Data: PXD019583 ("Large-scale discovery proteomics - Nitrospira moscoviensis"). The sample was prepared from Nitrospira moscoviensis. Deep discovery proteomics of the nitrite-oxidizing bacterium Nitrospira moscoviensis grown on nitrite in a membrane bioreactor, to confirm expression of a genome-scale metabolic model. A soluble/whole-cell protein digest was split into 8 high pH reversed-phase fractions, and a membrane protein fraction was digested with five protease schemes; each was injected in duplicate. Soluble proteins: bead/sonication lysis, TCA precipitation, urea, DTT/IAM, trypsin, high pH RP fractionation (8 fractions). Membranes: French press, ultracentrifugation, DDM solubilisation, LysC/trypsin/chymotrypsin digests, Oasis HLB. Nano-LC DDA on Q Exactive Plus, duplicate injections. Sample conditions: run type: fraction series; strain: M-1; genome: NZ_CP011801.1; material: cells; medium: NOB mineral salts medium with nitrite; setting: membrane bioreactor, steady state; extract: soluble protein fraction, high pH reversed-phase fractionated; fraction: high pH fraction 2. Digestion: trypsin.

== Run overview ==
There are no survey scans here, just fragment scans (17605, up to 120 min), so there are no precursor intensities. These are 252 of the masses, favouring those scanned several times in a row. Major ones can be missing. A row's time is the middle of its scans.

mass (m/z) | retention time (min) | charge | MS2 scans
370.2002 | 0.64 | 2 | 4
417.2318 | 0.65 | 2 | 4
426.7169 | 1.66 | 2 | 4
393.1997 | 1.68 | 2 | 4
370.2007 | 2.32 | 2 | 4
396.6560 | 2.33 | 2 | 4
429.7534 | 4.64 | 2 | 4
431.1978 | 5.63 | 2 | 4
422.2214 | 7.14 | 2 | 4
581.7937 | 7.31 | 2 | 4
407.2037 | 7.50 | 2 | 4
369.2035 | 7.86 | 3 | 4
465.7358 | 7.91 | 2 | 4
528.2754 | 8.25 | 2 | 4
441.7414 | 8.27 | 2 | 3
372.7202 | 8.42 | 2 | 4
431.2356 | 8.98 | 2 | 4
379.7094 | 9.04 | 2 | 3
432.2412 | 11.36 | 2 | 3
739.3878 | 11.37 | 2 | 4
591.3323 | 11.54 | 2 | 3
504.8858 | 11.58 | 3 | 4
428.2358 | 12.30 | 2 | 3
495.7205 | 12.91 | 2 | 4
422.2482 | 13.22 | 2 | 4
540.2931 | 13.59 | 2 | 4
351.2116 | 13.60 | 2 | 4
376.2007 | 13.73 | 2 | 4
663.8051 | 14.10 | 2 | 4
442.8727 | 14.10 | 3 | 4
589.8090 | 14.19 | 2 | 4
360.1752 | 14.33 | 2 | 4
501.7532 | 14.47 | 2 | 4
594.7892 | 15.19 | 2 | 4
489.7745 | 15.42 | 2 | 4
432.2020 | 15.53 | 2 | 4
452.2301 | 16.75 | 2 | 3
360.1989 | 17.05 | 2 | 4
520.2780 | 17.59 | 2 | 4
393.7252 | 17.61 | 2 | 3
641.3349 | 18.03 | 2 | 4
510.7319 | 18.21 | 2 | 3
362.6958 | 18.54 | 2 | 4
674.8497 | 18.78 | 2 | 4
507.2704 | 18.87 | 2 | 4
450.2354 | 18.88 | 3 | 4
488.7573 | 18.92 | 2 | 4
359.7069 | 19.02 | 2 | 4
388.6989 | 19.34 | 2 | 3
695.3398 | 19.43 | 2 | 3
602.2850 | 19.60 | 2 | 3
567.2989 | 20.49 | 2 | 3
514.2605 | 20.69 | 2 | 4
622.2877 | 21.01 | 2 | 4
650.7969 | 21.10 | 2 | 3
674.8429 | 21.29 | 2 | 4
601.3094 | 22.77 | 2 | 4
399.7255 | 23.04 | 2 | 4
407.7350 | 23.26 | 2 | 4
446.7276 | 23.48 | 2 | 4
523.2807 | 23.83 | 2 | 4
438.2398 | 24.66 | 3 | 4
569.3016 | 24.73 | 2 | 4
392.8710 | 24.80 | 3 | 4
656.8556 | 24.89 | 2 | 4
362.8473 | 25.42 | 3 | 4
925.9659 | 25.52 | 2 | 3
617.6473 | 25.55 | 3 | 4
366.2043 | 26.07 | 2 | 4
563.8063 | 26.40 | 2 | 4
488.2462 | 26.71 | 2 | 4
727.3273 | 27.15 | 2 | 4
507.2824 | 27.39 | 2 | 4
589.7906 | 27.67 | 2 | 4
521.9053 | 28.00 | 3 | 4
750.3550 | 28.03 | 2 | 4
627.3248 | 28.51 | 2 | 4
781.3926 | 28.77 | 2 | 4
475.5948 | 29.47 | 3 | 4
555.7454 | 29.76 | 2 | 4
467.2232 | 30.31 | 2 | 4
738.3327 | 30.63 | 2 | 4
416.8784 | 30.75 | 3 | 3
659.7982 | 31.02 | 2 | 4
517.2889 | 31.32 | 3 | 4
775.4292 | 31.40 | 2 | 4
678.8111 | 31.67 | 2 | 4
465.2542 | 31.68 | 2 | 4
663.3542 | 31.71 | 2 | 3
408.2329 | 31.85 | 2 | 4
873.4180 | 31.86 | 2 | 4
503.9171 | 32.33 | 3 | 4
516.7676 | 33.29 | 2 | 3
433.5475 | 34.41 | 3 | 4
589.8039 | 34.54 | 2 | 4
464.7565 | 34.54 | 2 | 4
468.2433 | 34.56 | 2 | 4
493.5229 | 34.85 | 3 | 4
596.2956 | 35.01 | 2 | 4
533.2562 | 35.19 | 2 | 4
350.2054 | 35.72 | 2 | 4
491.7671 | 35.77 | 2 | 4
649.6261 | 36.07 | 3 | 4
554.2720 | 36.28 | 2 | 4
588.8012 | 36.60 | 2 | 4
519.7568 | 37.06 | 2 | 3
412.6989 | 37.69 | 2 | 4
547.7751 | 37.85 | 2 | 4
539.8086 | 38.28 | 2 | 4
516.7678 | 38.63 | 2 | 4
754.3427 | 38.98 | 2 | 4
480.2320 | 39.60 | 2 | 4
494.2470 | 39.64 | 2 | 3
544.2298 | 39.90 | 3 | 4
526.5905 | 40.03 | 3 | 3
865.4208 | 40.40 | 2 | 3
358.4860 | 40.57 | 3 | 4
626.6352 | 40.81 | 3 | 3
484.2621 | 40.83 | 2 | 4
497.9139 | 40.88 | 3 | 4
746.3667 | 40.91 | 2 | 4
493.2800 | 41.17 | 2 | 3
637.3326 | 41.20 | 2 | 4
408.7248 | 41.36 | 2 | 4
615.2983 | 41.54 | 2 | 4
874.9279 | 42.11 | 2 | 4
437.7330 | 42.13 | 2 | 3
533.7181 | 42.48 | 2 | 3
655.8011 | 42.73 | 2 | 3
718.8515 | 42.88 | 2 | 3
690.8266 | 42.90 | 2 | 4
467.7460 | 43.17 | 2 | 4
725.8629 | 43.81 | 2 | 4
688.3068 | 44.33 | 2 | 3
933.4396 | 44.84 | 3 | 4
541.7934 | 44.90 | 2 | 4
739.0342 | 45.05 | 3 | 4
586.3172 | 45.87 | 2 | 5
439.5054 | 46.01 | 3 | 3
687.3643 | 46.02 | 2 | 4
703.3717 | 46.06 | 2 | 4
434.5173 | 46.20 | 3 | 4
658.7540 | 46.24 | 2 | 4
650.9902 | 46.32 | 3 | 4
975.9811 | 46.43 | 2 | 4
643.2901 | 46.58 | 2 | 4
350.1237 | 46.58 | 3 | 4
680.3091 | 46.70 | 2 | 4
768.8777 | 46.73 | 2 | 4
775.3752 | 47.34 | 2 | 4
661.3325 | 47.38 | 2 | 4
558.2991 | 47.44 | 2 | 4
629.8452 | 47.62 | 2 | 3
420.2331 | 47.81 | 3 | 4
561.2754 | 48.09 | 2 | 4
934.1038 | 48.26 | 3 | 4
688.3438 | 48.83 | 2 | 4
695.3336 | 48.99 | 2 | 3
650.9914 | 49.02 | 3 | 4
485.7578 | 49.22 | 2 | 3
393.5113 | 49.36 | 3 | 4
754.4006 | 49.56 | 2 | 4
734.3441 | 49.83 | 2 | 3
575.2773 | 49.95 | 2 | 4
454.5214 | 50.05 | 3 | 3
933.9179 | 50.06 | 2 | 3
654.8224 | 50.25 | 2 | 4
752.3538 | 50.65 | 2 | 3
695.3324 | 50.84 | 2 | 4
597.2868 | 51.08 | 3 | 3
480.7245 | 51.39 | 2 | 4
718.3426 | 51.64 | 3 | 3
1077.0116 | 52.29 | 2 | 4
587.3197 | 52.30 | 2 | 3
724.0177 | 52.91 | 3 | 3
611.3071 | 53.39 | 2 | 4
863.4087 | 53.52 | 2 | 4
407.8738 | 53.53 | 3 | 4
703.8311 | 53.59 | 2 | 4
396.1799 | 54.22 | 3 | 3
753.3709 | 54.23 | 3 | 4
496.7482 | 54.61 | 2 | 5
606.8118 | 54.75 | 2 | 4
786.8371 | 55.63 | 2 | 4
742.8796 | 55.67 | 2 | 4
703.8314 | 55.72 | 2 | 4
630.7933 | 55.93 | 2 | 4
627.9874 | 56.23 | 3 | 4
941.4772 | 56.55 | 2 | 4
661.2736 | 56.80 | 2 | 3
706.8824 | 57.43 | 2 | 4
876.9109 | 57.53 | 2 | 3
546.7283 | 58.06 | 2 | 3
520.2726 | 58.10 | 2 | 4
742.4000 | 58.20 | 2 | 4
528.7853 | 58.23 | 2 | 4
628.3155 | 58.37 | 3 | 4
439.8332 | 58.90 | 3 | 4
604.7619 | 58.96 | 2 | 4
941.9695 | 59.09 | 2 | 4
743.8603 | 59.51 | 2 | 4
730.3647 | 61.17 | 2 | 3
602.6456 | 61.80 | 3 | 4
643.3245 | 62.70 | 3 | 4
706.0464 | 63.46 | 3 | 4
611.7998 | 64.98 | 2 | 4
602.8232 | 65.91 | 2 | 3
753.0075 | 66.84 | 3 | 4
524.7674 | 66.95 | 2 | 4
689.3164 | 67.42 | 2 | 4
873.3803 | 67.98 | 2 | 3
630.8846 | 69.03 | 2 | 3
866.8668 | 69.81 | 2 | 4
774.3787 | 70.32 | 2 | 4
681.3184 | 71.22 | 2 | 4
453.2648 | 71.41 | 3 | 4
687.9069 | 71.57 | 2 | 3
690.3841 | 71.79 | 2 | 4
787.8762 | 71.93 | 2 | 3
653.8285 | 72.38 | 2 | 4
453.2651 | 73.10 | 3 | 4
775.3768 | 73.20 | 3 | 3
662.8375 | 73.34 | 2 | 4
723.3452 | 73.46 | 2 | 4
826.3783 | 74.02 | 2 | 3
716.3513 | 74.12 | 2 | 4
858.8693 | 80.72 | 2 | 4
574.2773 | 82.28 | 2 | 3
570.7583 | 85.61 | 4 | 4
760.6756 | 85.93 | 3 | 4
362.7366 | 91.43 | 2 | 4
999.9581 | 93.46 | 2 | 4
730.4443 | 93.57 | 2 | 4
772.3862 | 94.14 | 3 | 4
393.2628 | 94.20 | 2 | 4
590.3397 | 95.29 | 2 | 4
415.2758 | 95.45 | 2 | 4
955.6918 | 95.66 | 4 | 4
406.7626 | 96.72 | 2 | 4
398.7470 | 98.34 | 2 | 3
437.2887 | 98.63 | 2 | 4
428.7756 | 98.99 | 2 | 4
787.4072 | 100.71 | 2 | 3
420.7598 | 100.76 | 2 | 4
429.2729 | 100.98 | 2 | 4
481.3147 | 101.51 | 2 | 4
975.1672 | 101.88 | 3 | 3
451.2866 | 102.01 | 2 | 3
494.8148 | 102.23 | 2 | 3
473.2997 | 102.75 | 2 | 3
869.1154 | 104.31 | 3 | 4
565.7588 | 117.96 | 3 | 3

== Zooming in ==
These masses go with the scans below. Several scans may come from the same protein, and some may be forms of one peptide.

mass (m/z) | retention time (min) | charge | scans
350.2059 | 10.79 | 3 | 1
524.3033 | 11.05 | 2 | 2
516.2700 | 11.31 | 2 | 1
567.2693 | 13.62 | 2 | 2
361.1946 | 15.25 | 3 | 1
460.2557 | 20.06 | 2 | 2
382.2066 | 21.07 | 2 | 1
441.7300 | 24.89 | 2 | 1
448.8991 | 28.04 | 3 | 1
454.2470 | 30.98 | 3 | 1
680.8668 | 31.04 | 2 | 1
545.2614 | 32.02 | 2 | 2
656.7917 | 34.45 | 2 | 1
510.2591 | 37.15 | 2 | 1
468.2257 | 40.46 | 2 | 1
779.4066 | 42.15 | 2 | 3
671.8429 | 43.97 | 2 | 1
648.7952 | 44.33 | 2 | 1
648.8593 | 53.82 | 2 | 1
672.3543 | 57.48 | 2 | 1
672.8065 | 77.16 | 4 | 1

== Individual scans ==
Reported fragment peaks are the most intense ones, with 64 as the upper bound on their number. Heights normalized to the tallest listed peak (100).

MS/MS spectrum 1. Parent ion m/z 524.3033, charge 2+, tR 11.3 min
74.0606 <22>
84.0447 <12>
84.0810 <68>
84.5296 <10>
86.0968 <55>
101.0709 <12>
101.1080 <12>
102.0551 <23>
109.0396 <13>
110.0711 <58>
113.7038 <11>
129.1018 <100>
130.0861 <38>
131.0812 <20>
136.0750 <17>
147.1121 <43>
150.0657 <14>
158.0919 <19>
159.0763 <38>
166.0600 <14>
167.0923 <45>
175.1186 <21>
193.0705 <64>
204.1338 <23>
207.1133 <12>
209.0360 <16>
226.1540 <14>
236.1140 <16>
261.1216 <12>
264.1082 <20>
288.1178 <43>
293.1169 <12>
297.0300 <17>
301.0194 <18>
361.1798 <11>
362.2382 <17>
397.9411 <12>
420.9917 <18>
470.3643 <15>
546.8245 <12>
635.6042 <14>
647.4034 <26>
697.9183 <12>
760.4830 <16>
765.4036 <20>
Peak annotations:
147.1121: y1 +K
362.2382: y3 +SK
647.4034: y6 +SVV
760.4830: y7 +I
159.0763: b2 +TG
288.1178: b3 +E
129.1018: y1-H2O
130.0861: y1-NH3
74.0606: a1
131.0812: a2
84.0447: immonium E-H2O
84.0810: immonium K-NH3
86.0968: immonium L/I
101.1080: immonium K
102.0551: immonium E
Best match: TGEISVVSKK [high]
Source protein: Transcription termination/antitermination protein NusA (nusA, A0A0K2GIS2)

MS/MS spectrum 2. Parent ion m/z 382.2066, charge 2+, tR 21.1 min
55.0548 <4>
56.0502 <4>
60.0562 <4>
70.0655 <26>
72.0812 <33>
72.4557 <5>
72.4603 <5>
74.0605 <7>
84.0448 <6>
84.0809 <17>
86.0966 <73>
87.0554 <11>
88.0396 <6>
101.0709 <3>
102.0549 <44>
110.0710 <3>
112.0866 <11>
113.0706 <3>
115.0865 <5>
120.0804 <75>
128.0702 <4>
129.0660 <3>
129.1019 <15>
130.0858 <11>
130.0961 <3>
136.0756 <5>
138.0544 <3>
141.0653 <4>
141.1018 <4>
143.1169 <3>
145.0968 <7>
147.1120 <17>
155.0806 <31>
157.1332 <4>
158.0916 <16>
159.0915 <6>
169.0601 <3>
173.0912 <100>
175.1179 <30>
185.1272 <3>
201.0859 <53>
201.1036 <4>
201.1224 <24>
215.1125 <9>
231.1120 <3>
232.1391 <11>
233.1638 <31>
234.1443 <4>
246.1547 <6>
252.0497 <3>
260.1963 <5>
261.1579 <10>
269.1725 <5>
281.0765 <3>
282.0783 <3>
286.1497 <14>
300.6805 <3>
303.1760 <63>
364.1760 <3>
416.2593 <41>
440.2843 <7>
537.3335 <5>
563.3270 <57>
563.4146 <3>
Peak annotations:
175.1179: y1 +R
232.1391: y2 +G
303.1760: y3 +A
416.2593: y4 +I
563.3270: y5 +F
201.0859: b2 +AE
158.0916: y1-NH3
215.1125: y2-NH3
286.1497: y3-NH3
173.0912: a2
101.0709: internal-AG-CO
129.0660: internal-AG
157.1332: internal-IA-CO
185.1272: internal-IA
233.1638: internal-FI-CO
261.1579: internal-FI
84.0448: immonium E-H2O
86.0966: immonium L/I
102.0549: immonium E
112.0866: immonium R-NH3
120.0804: immonium F
Best match: AEFIAGR [high]
Source protein: 50S ribosomal protein L21 (NITMOv2_1282, A0A0K2G9U1)

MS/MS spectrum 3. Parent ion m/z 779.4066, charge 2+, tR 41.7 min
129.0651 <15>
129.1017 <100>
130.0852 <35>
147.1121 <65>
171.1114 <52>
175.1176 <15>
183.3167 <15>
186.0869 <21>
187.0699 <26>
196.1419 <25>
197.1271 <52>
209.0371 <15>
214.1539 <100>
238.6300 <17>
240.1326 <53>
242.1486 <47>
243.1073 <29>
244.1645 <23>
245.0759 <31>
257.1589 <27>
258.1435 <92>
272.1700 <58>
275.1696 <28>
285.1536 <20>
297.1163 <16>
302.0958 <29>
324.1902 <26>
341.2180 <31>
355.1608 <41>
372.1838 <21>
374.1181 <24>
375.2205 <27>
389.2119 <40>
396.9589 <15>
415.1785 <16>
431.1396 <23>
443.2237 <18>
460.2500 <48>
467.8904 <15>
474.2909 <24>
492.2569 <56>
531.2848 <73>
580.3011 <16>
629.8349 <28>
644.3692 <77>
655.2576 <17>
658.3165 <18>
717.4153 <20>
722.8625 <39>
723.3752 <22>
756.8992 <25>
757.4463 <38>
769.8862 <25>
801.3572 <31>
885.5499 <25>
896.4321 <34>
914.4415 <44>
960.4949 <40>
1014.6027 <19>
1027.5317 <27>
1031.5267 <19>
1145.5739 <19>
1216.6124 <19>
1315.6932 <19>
Peak annotations:
147.1121: y1 +K
275.1696: y2 +Q
389.2119: y3 +N
460.2500: y4 +A
531.2848: y5 +A
644.3692: y6 +L
757.4463: y7 +I
885.5499: y8 +K
629.8349: y11²⁺ +DEE
722.8625: y13²⁺ +GE
171.1114: b2 +IG
415.1785: b4 +ED
801.3572: b7 +EEK
914.4415: b8 +I
1027.5317: b9 +L
129.1017: y1-H2O
130.0852: y1-NH3
257.1589: y2-H2O
258.1435: y2-NH3
372.1838: y3-NH3
443.2237: y4-NH3
655.2576: b6-H2O
896.4321: b8-H2O
186.0869: internal-AN
187.0699: internal-GE
243.1073: internal-NQ
245.0759: internal-ED
302.0958: internal-GED
374.1181: internal-EDE
431.1396: internal-GEDE
Best match: IGEDEEKILAANQK [high]
Source protein: Gamma-glutamyl phosphate reductase (proA, A0A0K2GAX5)
Probably co-isolated: QIVANAGGEGSVVVEK [z=2] - b2 242.1486, b3 341.2180, y3 375.2205, y4 474.2909, y10 960.4949, y11 1031.5267, y12 1145.5739, y13 1216.6124

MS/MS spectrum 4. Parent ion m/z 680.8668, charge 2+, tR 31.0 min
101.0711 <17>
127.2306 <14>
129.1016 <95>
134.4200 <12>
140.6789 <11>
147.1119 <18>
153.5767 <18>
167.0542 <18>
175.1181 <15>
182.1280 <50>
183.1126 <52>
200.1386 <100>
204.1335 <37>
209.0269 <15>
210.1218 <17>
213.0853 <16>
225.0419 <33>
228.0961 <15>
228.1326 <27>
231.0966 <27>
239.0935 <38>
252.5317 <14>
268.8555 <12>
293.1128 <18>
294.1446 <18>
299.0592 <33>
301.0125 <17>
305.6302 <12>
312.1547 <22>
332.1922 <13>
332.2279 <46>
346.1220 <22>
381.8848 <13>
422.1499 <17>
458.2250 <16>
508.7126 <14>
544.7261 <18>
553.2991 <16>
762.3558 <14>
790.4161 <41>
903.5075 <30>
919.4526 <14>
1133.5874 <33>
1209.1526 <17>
Peak annotations:
147.1119: y1 +K
204.1335: y2 +G
332.2279: y3 +K
790.4161: y7
903.5075: y8 +L
1133.5874: y10 +TE
228.1326: b2 +QV
458.2250: b4 +TE
129.1016: y1-H2O
210.1218: b2-H2O
312.1547: b3-NH3
553.2991: b5-H2O
101.0711: a1
200.1386: a2
346.1220: internal-TED
Best match: QVTELTEDIKGK [high]
Source protein: Hypoxanthine phosphoribosyltransferase (hpt, A0A0K2GBF0)

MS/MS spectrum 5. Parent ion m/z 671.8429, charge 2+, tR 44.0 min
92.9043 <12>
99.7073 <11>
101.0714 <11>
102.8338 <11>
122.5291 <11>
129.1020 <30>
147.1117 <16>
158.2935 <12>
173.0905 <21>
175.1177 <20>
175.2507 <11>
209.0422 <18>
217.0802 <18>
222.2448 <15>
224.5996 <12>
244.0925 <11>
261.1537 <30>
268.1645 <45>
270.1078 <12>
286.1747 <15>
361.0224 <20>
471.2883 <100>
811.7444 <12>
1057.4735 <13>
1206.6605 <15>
Peak annotations:
147.1117: y1 +K
261.1537: y2 +N
471.2883: y4 +PI
173.0905: b2 +AT
286.1747: b3 +I
129.1020: y1-H2O
268.1645: b3-H2O
244.0925: internal-AGD
Best match: ATIAGDDDIPINK [fairly high]
Source protein: Endonuclease GajA/Old nuclease/RecF-like AAA domain-containing protein (NITMOv2_1888, A0A0K2GBI2)

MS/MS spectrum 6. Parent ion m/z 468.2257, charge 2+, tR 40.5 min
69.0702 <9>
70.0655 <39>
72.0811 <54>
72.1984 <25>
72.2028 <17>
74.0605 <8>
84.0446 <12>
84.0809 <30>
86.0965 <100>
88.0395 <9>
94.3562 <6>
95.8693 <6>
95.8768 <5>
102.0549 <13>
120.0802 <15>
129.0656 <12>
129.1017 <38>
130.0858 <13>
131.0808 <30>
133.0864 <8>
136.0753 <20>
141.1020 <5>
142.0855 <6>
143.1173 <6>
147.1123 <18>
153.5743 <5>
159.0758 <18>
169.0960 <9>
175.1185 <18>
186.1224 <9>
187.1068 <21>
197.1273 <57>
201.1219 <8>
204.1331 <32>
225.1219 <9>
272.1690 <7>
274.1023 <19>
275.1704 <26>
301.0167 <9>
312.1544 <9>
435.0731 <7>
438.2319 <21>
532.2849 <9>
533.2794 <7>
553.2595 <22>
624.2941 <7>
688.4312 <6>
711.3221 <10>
Peak annotations:
147.1123: y1 +K
204.1331: y2 +G
275.1704: y3 +A
438.2319: y4 +Y
553.2595: y5 +D
624.2941: y6 +A
711.3221: y7 +S
225.1219: b2 +[-17.0265]-QI
312.1544: b3 +S
129.1017: y1-H2O
130.0858: y1-NH3
186.1224: y2-H2O
187.1068: y2-NH3
84.0446: a1
197.1273: a2
129.0656: internal-AG
131.0808: internal-SA-CO
159.0758: internal-SA
201.1219: internal-IS
274.1023: internal-SAD
84.0809: immonium K-NH3
86.0965: immonium L/I
88.0395: immonium D
136.0753: immonium Y
Best match: [-17.0265]-QISADYAGK [high]
Source protein: Hypoxanthine phosphoribosyltransferase (hpt, A0A0K2GBF0)

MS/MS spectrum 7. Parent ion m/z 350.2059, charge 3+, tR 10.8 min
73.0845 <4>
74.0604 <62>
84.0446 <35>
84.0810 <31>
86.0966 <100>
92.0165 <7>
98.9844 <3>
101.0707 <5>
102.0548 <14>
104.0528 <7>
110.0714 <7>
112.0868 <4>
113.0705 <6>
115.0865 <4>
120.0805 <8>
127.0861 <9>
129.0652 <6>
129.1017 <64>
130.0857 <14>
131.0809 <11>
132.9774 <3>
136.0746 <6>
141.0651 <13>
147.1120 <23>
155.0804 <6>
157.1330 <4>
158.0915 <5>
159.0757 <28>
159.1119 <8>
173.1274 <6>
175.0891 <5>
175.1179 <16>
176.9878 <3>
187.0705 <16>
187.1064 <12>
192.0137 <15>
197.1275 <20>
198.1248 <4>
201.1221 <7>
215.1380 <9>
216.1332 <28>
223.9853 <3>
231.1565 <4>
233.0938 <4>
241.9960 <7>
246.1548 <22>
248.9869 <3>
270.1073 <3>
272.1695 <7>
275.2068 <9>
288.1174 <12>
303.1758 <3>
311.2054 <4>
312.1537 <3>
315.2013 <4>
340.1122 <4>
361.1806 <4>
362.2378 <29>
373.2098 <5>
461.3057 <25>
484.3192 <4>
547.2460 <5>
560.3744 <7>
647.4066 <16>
Peak annotations:
147.1120: y1 +K
74.0604: y1²⁺
275.2068: y2 +K
362.2378: y3 +S
461.3057: y4 +V
231.1565: y4²⁺
560.3744: y5 +V
647.4066: y6 +S
159.0757: b2 +TG
288.1174: b3 +E
129.1017: y1-H2O
130.0857: y1-NH3
315.2013: y6-H2O²⁺
141.0651: b2-H2O
270.1073: b3-H2O
131.0809: a2
159.1119: internal-SV-CO
173.1274: internal-IS-CO
187.0705: internal-GE
187.1064: internal-SV
198.1248: internal-SK-H2O
201.1221: internal-IS
216.1332: internal-SK
84.0446: immonium E-H2O
84.0810: immonium K-NH3
86.0966: immonium L/I
102.0548: immonium E
Best match: TGEISVVSKK with an M+1 precursor [high]
Source protein: Transcription termination/antitermination protein NusA (nusA, A0A0K2GIS2)

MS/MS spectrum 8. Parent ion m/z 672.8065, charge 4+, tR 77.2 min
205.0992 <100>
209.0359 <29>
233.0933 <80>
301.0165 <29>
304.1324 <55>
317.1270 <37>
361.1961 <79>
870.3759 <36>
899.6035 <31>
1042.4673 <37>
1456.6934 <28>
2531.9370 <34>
Peak annotations:
361.1961: y2 +WR
205.0992: y4³⁺ +HD
870.3759: y7 +AGE
1042.4673: y9 +TA
233.0933: b2 +TM
304.1324: b3 +A
317.1270: internal-MGQ
Best match: TMALMGQMAMTGHTAITAAGEHDWR [fairly high]
Source protein: Gamma-glutamyl phosphate reductase (proA, A0A0K2GAX5)

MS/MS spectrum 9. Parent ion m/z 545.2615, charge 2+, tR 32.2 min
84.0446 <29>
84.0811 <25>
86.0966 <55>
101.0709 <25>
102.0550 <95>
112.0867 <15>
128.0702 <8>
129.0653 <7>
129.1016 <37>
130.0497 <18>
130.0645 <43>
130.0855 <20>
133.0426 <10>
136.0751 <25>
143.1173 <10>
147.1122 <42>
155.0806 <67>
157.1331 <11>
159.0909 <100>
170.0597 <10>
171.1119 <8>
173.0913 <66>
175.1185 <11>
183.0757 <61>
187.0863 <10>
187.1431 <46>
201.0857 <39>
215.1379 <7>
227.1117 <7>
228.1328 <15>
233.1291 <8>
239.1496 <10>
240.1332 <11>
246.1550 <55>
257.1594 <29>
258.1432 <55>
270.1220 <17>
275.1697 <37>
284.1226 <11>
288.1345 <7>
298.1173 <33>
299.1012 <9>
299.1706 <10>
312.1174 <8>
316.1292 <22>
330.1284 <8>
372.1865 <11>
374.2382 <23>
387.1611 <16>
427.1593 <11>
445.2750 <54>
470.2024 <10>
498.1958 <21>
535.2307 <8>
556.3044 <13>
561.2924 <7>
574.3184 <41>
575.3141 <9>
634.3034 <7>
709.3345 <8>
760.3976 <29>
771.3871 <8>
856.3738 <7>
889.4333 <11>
Peak annotations:
147.1122: y1 +K
275.1697: y2 +Q
374.2382: y3 +V
445.2750: y4 +A
574.3184: y5 +E
760.3976: y6 +W
889.4333: y7 +E
201.0857: b2 +EA
330.1284: b3 +E
129.1016: y1-H2O
130.0855: y1-NH3
257.1594: y2-H2O
258.1432: y2-NH3
556.3044: y5-H2O
372.1865: y6-NH3²⁺
183.0757: b2-H2O
312.1174: b3-H2O
498.1958: b4-H2O
102.0550: a1
173.0913: a2
143.1173: internal-AV-CO
171.1119: internal-AV
228.1328: internal-VQ
288.1345: internal-EW-CO
298.1173: internal-EW-H2O
299.1706: internal-AVQ
316.1292: internal-EW
84.0446: immonium E-H2O
84.0811: immonium K-NH3
101.0709: immonium Q
159.0909: immonium W
Best match: EAEWEAVQK [high]
Source protein: Transcription termination/antitermination protein NusA (nusA, A0A0K2GIS2)

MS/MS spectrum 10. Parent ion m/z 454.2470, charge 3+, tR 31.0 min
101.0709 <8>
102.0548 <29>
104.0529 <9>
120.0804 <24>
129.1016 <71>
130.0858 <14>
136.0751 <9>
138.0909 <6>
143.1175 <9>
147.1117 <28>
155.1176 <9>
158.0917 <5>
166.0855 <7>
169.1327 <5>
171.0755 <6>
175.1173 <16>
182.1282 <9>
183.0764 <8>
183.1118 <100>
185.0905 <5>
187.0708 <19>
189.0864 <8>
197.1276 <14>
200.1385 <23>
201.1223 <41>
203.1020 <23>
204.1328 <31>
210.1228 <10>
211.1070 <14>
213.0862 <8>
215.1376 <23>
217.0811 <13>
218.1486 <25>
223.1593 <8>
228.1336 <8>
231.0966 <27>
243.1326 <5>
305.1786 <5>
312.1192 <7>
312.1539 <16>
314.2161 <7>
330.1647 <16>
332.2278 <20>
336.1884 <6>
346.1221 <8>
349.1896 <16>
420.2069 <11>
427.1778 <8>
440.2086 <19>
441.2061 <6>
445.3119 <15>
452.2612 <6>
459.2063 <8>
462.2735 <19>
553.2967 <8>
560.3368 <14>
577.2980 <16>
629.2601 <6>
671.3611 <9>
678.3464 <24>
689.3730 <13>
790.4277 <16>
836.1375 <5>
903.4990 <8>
The same neutral mass as scan 4, at another charge and at about the same time. Shared peaks include scan 4's b2, y1, y2, y3 and y7.
Peak annotations:
147.1117: y1 +K
204.1328: y2 +G
332.2278: y3 +K
445.3119: y4 +I
223.1593: y4²⁺
560.3368: y5 +D
689.3730: y6 +E
790.4277: y7 +T
452.2612: y8²⁺ +L
228.1336: b2 +QV
129.1016: y1-H2O
130.0858: y1-NH3
314.2161: y3-H2O
336.1884: y6-H2O²⁺
210.1228: b2-H2O
211.1070: b2-NH3
312.1539: b3-NH3
440.2086: b4-H2O
553.2967: b5-H2O
101.0709: a1
200.1385: a2
346.1221: internal-TED
459.2063: internal-LTED
102.0548: immonium E
Best match: QVTELTEDIKGK [high]
Source protein: Hypoxanthine phosphoribosyltransferase (hpt, A0A0K2GBF0)
Probably co-isolated: EVTDLMAK [z=2] - y2 218.1486, b3 330.1647, y3 349.1896, y4 462.2735, y5 577.2980, y6 678.3464

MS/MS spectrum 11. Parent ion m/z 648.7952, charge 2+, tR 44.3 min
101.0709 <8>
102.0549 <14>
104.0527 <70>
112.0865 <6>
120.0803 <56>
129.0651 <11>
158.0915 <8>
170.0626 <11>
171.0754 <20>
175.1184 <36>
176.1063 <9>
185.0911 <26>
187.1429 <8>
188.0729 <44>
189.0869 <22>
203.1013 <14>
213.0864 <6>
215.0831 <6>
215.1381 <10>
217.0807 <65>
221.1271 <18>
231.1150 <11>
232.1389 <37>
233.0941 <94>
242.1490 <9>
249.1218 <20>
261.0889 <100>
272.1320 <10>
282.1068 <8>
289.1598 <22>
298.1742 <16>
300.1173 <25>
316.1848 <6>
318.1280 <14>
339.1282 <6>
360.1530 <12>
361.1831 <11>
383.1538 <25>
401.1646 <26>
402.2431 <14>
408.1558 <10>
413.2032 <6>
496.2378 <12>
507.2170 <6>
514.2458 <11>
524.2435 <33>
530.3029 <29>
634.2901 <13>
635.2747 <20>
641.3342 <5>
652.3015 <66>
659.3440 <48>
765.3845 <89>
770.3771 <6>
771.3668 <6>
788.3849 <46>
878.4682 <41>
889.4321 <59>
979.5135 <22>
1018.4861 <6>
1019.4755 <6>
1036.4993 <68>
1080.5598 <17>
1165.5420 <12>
Peak annotations:
175.1184: y1 +R
289.1598: y2 +N
402.2431: y3 +I
530.3029: y4 +Q
659.3440: y5 +E
788.3849: y6 +E
889.4321: y7 +T
1036.4993: y8 +F
1165.5420: y9 +E
261.0889: b2 +ME
408.1558: b3 +F
158.0915: y1-NH3
272.1320: y2-NH3
641.3342: y5-H2O
770.3771: y6-H2O
1018.4861: y8-H2O
1019.4755: y8-NH3
233.0941: a2
221.1271: internal-FT-CO
242.1490: internal-QI
249.1218: internal-FT
101.0709: immonium Q
102.0549: immonium E
104.0527: immonium M
112.0865: immonium R-NH3
120.0803: immonium F
Best match: MEFTEEQINR [high]
Source protein: Molybdopterin-synthase adenylyltransferase (thiF, A0A0K2GCY6)
Probably co-isolated: TDTTLIQYEGR [z=2] - b2 217.0807, y2 232.1389, b3 318.1280, y3 361.1831, y4 524.2435, y5 652.3015, y6 765.3845, y7 878.4682, y8 979.5135, y9 1080.5598

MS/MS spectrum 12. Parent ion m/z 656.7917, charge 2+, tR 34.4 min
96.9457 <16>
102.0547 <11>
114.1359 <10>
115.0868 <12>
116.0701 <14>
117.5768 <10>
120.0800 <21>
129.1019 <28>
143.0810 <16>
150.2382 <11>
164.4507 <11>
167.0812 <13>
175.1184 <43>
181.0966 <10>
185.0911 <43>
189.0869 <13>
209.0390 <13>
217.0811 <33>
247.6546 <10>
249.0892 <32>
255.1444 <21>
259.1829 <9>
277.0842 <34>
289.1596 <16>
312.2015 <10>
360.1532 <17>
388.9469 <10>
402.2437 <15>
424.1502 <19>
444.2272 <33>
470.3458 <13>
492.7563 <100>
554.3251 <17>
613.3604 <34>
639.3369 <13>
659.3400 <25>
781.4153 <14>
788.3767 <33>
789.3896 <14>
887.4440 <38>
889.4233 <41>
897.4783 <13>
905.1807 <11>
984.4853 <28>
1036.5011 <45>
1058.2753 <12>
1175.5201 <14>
Compared with scan 11, this peptide measures about 15.99 Da heavier. Recurring here: scan 11's y1, y2, y3, y5, y6, y7 and y8. Moved by the same mass: scan 11's b2 to 277.0842, b3 to 424.1502.
Peak annotations:
175.1184: y1 +R
289.1596: y2 +N
402.2437: y3 +I
659.3400: y5 +EQ
788.3767: y6 +E
889.4233: y7 +T
1036.5011: y8 +F
277.0842: b2 +M[+15.9949]E
424.1502: b3 +F
360.1532: b3-CH4SO
249.0892: a2
102.0547: immonium E
120.0800: immonium F
Best match: M[+15.9949]EFTEEQINR [high]
Source protein: Molybdopterin-synthase adenylyltransferase (thiF, A0A0K2GCY6)

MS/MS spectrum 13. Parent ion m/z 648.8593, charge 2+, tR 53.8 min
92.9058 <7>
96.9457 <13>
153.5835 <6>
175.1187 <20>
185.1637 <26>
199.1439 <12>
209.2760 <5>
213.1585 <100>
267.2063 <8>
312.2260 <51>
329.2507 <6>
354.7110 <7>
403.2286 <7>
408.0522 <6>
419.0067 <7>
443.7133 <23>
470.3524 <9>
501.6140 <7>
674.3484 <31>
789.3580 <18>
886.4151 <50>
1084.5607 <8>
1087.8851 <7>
Peak annotations:
175.1187: y1 +R
403.2286: y3 +VE
674.3484: y6 +GVD
789.3580: y7 +N[+0.9840]
886.4151: y8 +P
443.7133: y8²⁺
1084.5607: y10 +VV
213.1585: b2 +IV
312.2260: b3 +V
185.1637: a2
199.1439: internal-VV
Best match: IVVVPN[+0.9840]GVDVER [high]
Source protein: Glycosyl transferase, group 1 (NITMOv2_3379, A0A0K2GFP0)

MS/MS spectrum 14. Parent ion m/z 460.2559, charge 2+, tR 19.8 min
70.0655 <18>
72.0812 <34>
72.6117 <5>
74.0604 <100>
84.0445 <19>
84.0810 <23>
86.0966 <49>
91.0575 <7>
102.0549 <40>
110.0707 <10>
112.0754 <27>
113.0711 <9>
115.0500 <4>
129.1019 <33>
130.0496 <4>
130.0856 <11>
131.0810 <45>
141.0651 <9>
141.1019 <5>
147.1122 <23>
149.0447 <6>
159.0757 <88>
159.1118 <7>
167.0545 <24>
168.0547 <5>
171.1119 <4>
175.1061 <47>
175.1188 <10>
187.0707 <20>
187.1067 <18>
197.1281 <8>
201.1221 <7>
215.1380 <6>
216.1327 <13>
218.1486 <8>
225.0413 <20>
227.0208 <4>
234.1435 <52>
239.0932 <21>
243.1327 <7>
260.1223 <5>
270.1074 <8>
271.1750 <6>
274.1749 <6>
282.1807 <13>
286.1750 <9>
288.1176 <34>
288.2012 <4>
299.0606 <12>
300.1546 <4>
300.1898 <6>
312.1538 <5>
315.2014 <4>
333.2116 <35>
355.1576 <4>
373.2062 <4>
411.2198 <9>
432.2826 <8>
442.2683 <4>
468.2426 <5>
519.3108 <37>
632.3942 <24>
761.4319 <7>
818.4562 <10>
Compared with scan 1, the neutral mass is about 128.09 Da lighter. Shared peaks include scan 1's b2, b3 and y1. Shifted by that mass: scan 1's y3 to 234.1435 (y2 here), y6 to 519.3108 (y5 here), y7 to 632.3942 (y6 here).
Peak annotations:
147.1122: y1 +K
234.1435: y2 +S
333.2116: y3 +V
432.2826: y4 +V
519.3108: y5 +S
632.3942: y6 +I
761.4319: y7 +E
818.4562: y8 +G
159.0757: b2 +TG
288.1176: b3 +E
129.1019: y1-H2O
130.0856: y1-NH3
216.1327: y2-H2O
315.2014: y3-H2O
141.0651: b2-H2O
270.1074: b3-H2O
74.0604: a1
131.0810: a2
260.1223: a3
159.1118: internal-SV-CO
187.0707: internal-GE
187.1067: internal-SV
201.1221: internal-IS
215.1380: internal-EI-CO
243.1327: internal-EI
282.1807: internal-ISV-H2O
286.1750: internal-SVV
300.1546: internal-GEI
300.1898: internal-ISV
373.2062: internal-SVVS
72.0812: immonium V
84.0445: immonium E-H2O
84.0810: immonium K-NH3
86.0966: immonium L/I
102.0549: immonium E
Best match: TGEISVVSK [high]
Source protein: Transcription termination/antitermination protein NusA (nusA, A0A0K2GIS2)

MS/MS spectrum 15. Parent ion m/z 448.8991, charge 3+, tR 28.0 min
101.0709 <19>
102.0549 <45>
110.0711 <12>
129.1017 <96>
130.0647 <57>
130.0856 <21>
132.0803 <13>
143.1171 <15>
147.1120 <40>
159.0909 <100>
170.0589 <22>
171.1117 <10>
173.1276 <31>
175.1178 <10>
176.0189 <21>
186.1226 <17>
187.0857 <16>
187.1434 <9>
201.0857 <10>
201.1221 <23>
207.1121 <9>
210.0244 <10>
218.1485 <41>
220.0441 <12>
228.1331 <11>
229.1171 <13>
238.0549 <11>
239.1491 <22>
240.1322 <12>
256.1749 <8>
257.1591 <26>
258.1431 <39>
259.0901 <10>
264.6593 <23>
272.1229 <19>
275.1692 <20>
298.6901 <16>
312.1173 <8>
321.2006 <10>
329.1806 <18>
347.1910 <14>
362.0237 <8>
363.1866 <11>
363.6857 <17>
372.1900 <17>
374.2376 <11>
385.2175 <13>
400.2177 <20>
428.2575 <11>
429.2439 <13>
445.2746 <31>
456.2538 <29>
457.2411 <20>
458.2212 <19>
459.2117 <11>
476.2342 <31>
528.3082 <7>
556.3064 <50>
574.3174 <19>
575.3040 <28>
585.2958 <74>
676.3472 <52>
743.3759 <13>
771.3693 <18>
Against scan 9, the neutral mass is about 255.17 Da heavier. The peaks in common include that scan's y1, y2, y3, y4 and y5. Shifted by that mass: that scan's b2 to 456.2538 (b4 here), b3 to 585.2958 (b5 here).
Peak annotations:
147.1120: y1 +K
275.1692: y2 +Q
374.2376: y3 +V
445.2746: y4 +A
574.3174: y5 +E
256.1749: b2 +VR
385.2175: b3 +E
456.2538: b4 +A
585.2958: b5 +E
771.3693: b6 +W
129.1017: y1-H2O
130.0856: y1-NH3
257.1591: y2-H2O
258.1431: y2-NH3
556.3064: y5-H2O
372.1900: y6-NH3²⁺
239.1491: b2-NH3
428.2575: a4
743.3759: a6
101.0709: immonium Q
102.0549: immonium E
159.0909: immonium W
Best match: VREAEWEAVQK [high]
Source protein: Transcription termination/antitermination protein NusA (nusA, A0A0K2GIS2)

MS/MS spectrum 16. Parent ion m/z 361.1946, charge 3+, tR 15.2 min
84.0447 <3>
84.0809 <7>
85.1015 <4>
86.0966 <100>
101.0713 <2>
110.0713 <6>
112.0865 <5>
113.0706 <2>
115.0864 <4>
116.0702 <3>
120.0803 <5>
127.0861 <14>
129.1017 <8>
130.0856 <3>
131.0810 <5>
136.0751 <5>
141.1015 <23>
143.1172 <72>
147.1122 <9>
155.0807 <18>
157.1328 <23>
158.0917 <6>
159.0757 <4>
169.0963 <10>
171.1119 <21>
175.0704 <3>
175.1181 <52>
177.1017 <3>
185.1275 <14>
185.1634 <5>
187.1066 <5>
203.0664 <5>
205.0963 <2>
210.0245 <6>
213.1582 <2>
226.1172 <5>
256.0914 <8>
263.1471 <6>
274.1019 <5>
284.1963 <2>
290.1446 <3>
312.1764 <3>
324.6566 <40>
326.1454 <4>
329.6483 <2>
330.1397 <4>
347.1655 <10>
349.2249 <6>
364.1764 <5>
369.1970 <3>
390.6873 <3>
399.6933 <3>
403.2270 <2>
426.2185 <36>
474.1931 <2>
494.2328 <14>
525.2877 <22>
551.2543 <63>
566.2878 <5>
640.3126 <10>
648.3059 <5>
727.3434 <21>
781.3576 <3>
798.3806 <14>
Peak annotations:
175.1181: y1 +R
312.1764: y2 +H
369.1970: y3 +G
426.2185: y4 +G
525.2877: y5 +V
263.1471: y5²⁺
640.3126: y6 +D
727.3434: y7 +S
364.1764: y7²⁺
798.3806: y8 +A
399.6933: y8²⁺
171.1119: b2 +AV
284.1963: b3 +I
158.0917: y1-NH3
781.3576: y8-NH3
390.6873: y8-H2O²⁺
143.1172: a2
131.0810: internal-AS-CO
157.1328: internal-IA-CO
159.0757: internal-AS
175.0704: internal-SD-CO
185.1275: internal-IA
185.1634: internal-VI-CO
203.0664: internal-SD
213.1582: internal-VI
256.0914: internal-ASD-H2O
274.1019: internal-ASD
86.0966: immonium L/I
110.0713: immonium H
112.0865: immonium R-NH3
Best match: AVIASDVGGHR [high]
Source protein: Glycosyl transferase, group 1 (NITMOv2_3379, A0A0K2GFP0)
Probably co-isolated: APGFGDR [z=2] - b2 169.0963, b3 226.1172, y2 290.1446, y3 347.1655, y4 494.2328, y5 551.2543, y6 648.3059

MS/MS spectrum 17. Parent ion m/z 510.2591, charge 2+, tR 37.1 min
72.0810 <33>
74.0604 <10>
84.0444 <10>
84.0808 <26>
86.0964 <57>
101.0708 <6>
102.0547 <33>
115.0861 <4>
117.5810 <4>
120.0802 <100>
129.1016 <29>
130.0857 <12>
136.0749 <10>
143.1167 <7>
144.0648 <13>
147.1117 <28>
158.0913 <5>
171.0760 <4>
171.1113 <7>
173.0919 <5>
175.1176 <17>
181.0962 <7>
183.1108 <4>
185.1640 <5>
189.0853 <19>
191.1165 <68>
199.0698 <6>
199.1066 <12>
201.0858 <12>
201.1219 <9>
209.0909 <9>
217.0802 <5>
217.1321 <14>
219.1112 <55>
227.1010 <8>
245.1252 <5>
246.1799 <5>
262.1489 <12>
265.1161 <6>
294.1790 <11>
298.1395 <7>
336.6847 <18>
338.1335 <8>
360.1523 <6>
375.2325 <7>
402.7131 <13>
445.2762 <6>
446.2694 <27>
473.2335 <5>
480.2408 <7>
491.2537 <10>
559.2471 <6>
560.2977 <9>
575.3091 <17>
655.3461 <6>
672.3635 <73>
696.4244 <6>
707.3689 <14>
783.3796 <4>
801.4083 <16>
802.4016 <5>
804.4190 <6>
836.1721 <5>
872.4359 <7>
Peak annotations:
175.1176: y1 +R
262.1489: y2 +S
375.2325: y3 +L
446.2694: y4 +A
575.3091: y5 +E
672.3635: y6 +P
336.6847: y6²⁺
801.4083: y7 +E
872.4359: y8 +A
219.1112: b2 +FA
158.0913: y1-NH3
245.1252: y2-NH3
191.1165: a2
173.0919: internal-AE-CO
183.1108: internal-LS-H2O
199.1066: internal-EP-CO
201.0858: internal-AE
201.1219: internal-LS
209.0909: internal-EP-H2O
227.1010: internal-EP
298.1395: internal-AEP
84.0444: immonium E-H2O
86.0964: immonium L/I
102.0547: immonium E
120.0802: immonium F
Best match: FAEPEALSR [high]
Source protein: Riboflavin biosynthesis protein (ribF, A0A0K2GC60)
Probably co-isolated: DTPFDGAAVK [z=2] - y1 147.1117, b2 217.0802, y2 246.1799, y5 445.2762, y6 560.2977, y7 707.3689, y8 804.4190

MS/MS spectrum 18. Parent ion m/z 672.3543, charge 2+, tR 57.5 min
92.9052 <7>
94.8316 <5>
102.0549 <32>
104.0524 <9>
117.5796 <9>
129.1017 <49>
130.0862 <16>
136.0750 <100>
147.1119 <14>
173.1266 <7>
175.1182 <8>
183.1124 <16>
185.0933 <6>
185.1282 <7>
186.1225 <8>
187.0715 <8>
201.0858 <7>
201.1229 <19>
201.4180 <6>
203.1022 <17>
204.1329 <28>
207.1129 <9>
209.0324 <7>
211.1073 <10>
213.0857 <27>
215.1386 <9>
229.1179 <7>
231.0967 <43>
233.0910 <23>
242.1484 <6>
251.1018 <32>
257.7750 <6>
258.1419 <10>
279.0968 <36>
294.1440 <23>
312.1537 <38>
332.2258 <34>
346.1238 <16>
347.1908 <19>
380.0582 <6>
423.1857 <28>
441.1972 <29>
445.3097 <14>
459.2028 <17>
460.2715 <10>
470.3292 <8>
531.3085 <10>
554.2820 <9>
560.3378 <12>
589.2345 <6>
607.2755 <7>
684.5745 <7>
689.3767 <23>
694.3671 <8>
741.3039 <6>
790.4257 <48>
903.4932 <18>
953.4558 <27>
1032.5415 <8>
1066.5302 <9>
Relative to scan 4, this peptide measures about 17.03 Da lighter. Shared peaks include scan 4's y1, y2, y3 and y7. Shifted by that mass: scan 4's b2 to 211.1073, b4 to 441.1972.
Peak annotations:
147.1119: y1 +K
204.1329: y2 +G
332.2258: y3 +K
445.3097: y4 +I
560.3378: y5 +D
689.3767: y6 +E
790.4257: y7 +T
1032.5415: y9 +EL
211.1073: b2 +[-17.0265]-QV
312.1537: b3 +T
441.1972: b4 +E
554.2820: b5 +L
129.1017: y1-H2O
130.0862: y1-NH3
186.1225: y2-H2O
294.1440: b3-H2O
423.1857: b4-H2O
183.1124: a2
346.1238: internal-TED
459.2028: internal-LTED
102.0549: immonium E
Best match: [-17.0265]-QVTELTEDIKGK [high]
Source protein: Hypoxanthine phosphoribosyltransferase (hpt, A0A0K2GBF0)
Probably co-isolated: YDLGSDYALAEK [z=2] - b2 279.0968, y3 347.1908, y4 460.2715, y5 531.3085, y9 953.4558, y10 1066.5302

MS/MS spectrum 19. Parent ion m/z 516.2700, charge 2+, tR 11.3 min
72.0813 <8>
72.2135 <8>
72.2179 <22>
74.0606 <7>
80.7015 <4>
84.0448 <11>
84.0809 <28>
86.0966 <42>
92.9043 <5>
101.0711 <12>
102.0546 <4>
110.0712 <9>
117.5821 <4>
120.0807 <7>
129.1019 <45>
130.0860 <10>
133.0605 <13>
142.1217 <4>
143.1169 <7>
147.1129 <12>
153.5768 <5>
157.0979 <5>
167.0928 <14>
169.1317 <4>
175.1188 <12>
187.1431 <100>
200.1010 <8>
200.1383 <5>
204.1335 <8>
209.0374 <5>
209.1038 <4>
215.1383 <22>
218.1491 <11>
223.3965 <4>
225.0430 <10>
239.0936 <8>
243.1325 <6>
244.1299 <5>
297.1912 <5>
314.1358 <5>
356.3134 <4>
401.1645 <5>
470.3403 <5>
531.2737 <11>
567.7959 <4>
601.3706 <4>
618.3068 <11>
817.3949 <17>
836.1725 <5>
Peak annotations:
147.1129: y1 +K
218.1491: y2 +A
531.2737: y5 +PTD
618.3068: y6 +S
817.3949: y8 +AQ
215.1383: b2 +TI
129.1019: y1-H2O
130.0860: y1-NH3
200.1383: y2-H2O
74.0606: a1
187.1431: a2
200.1010: internal-AQ
314.1358: internal-PTD
401.1645: internal-SPTD
84.0448: immonium Q-NH3
84.0809: immonium K-NH3
86.0966: immonium L/I
101.0711: immonium Q
Best match: TIAQSPTDAK [high]
Source protein: Sortilin N-terminal domain-containing protein (NITMOv2_0612, A0A0K2G7W5)

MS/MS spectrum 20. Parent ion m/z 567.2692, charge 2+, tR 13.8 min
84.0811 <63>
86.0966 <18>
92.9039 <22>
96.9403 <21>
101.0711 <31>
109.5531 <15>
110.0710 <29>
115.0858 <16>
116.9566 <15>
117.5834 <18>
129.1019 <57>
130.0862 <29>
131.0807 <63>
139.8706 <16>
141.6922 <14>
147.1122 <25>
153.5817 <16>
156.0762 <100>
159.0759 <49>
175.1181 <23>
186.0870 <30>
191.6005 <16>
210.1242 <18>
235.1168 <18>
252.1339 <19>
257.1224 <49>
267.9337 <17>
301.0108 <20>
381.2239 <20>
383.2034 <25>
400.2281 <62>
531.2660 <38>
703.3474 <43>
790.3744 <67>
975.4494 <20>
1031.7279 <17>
Peak annotations:
175.1181: y1 +R
400.2281: y3 +PQ
531.2660: y4 +M
703.3474: y6 +TA
790.3744: y7 +S
975.4494: y9 +GQ
159.0759: b2 +SA
383.2034: y3-NH3
131.0807: a2
257.1224: internal-AGQ
101.0711: immonium Q
Best match: SAGQSTAMPQR [high]
Source protein: Glycosyl transferase, group 1 (NITMOv2_3379, A0A0K2GFP0)

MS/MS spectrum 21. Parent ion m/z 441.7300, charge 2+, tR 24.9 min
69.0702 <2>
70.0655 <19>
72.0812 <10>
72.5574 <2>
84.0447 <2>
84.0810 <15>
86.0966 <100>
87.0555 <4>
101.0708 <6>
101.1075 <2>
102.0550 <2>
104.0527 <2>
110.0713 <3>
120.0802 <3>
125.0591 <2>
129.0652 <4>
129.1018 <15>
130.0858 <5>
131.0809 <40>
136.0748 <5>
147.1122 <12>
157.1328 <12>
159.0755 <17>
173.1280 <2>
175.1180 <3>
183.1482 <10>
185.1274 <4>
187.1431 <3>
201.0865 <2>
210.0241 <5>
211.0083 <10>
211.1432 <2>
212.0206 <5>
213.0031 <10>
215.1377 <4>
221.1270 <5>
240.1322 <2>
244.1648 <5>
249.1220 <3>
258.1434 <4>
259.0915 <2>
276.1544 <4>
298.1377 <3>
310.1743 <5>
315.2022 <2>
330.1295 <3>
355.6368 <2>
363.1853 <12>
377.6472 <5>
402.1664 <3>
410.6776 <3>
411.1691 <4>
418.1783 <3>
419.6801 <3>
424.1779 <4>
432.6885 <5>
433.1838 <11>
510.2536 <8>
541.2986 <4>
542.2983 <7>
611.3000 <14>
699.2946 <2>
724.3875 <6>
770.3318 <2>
Peak annotations:
147.1122: y1 +K
276.1544: y2 +E
363.1853: y3 +S
510.2536: y4 +F
611.3000: y5 +T
724.3875: y6 +I
159.0755: b2 +SA
129.1018: y1-H2O
130.0858: y1-NH3
258.1434: y2-H2O
131.0809: a2
244.1648: a3
157.1328: internal-AI-CO
185.1274: internal-AI
187.1431: internal-IT-CO
215.1377: internal-IT
221.1270: internal-TF-CO
249.1220: internal-TF
84.0447: immonium E-H2O
84.0810: immonium K-NH3
86.0966: immonium L/I
101.1075: immonium K
102.0550: immonium E
120.0802: immonium F
Best match: SAITFSEK [high]
Source protein: N-acetyltransferase, GCN5-related (NITMOv2_0305, A0A0K2G712)

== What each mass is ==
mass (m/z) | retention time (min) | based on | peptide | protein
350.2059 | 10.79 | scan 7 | TGEISVVSKK with an M+1 precursor | nusA
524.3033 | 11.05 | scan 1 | TGEISVVSKK | nusA
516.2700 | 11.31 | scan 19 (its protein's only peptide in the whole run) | TIAQSPTDAK | Sortilin N-terminal domain-containing protein (A0A0K2G7W5) (rests on one peptide)
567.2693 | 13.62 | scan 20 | SAGQSTAMPQR | Glycosyl transferase, group 1 (A0A0K2GFP0)
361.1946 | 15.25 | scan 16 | AVIASDVGGHR | Glycosyl transferase, group 1 (A0A0K2GFP0)
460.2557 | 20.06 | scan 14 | TGEISVVSK | nusA
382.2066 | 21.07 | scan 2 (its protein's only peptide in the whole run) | AEFIAGR | 50S ribosomal protein L21 (A0A0K2G9U1) (rests on one peptide)
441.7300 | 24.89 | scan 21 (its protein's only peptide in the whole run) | SAITFSEK | N-acetyltransferase, GCN5-related (A0A0K2G712) (rests on one peptide)
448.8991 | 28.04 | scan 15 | VREAEWEAVQK | nusA
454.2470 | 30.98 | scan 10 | QVTELTEDIKGK | hpt
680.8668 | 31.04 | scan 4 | QVTELTEDIKGK | hpt
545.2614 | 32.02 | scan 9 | EAEWEAVQK | nusA
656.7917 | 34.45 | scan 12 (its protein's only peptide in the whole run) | M[+15.9949]EFTEEQINR | thiF (rests on one peptide)
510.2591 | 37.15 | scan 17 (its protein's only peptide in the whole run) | FAEPEALSR | ribF (rests on one peptide)
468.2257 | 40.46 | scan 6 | [-17.0265]-QISADYAGK | hpt
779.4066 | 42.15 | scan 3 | IGEDEEKILAANQK | proA
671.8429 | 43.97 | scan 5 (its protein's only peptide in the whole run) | ATIAGDDDIPINK | Endonuclease GajA/Old nuclease/RecF-like AAA domain-containing protein (A0A0K2GBI2) (rests on one peptide)
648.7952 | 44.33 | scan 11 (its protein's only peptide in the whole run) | MEFTEEQINR | thiF (rests on one peptide)
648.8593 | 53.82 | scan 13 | IVVVPN[+0.9840]GVDVER | Glycosyl transferase, group 1 (A0A0K2GFP0)
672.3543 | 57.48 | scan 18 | [-17.0265]-QVTELTEDIKGK | hpt
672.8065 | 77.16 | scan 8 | TMALMGQMAMTGHTAITAAGEHDWR | proA

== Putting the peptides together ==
- Scans 1, 7, 9, 14 and 15: 4 peptides of Transcription termination/antitermination protein NusA (nusA, A0A0K2GIS2). These scans cover residues 53-62 and 118-128 of its 389 residues.
- Scans 3 and 8: 2 peptides of Gamma-glutamyl phosphate reductase (proA, A0A0K2GAX5). These scans cover residues 43-56 and 306-330 of its 454 residues.
- Scans 4, 6, 10 and 18: 2 peptides of Hypoxanthine phosphoribosyltransferase (hpt, A0A0K2GBF0). These scans cover residues 25-33 and 81-92 of its 180 residues.
- Scans 13, 16 and 20: 3 peptides of Glycosyl transferase, group 1 (NITMOv2_3379, A0A0K2GFP0). These scans cover residues 2-12, 203-214 and 340-350 of its 431 residues.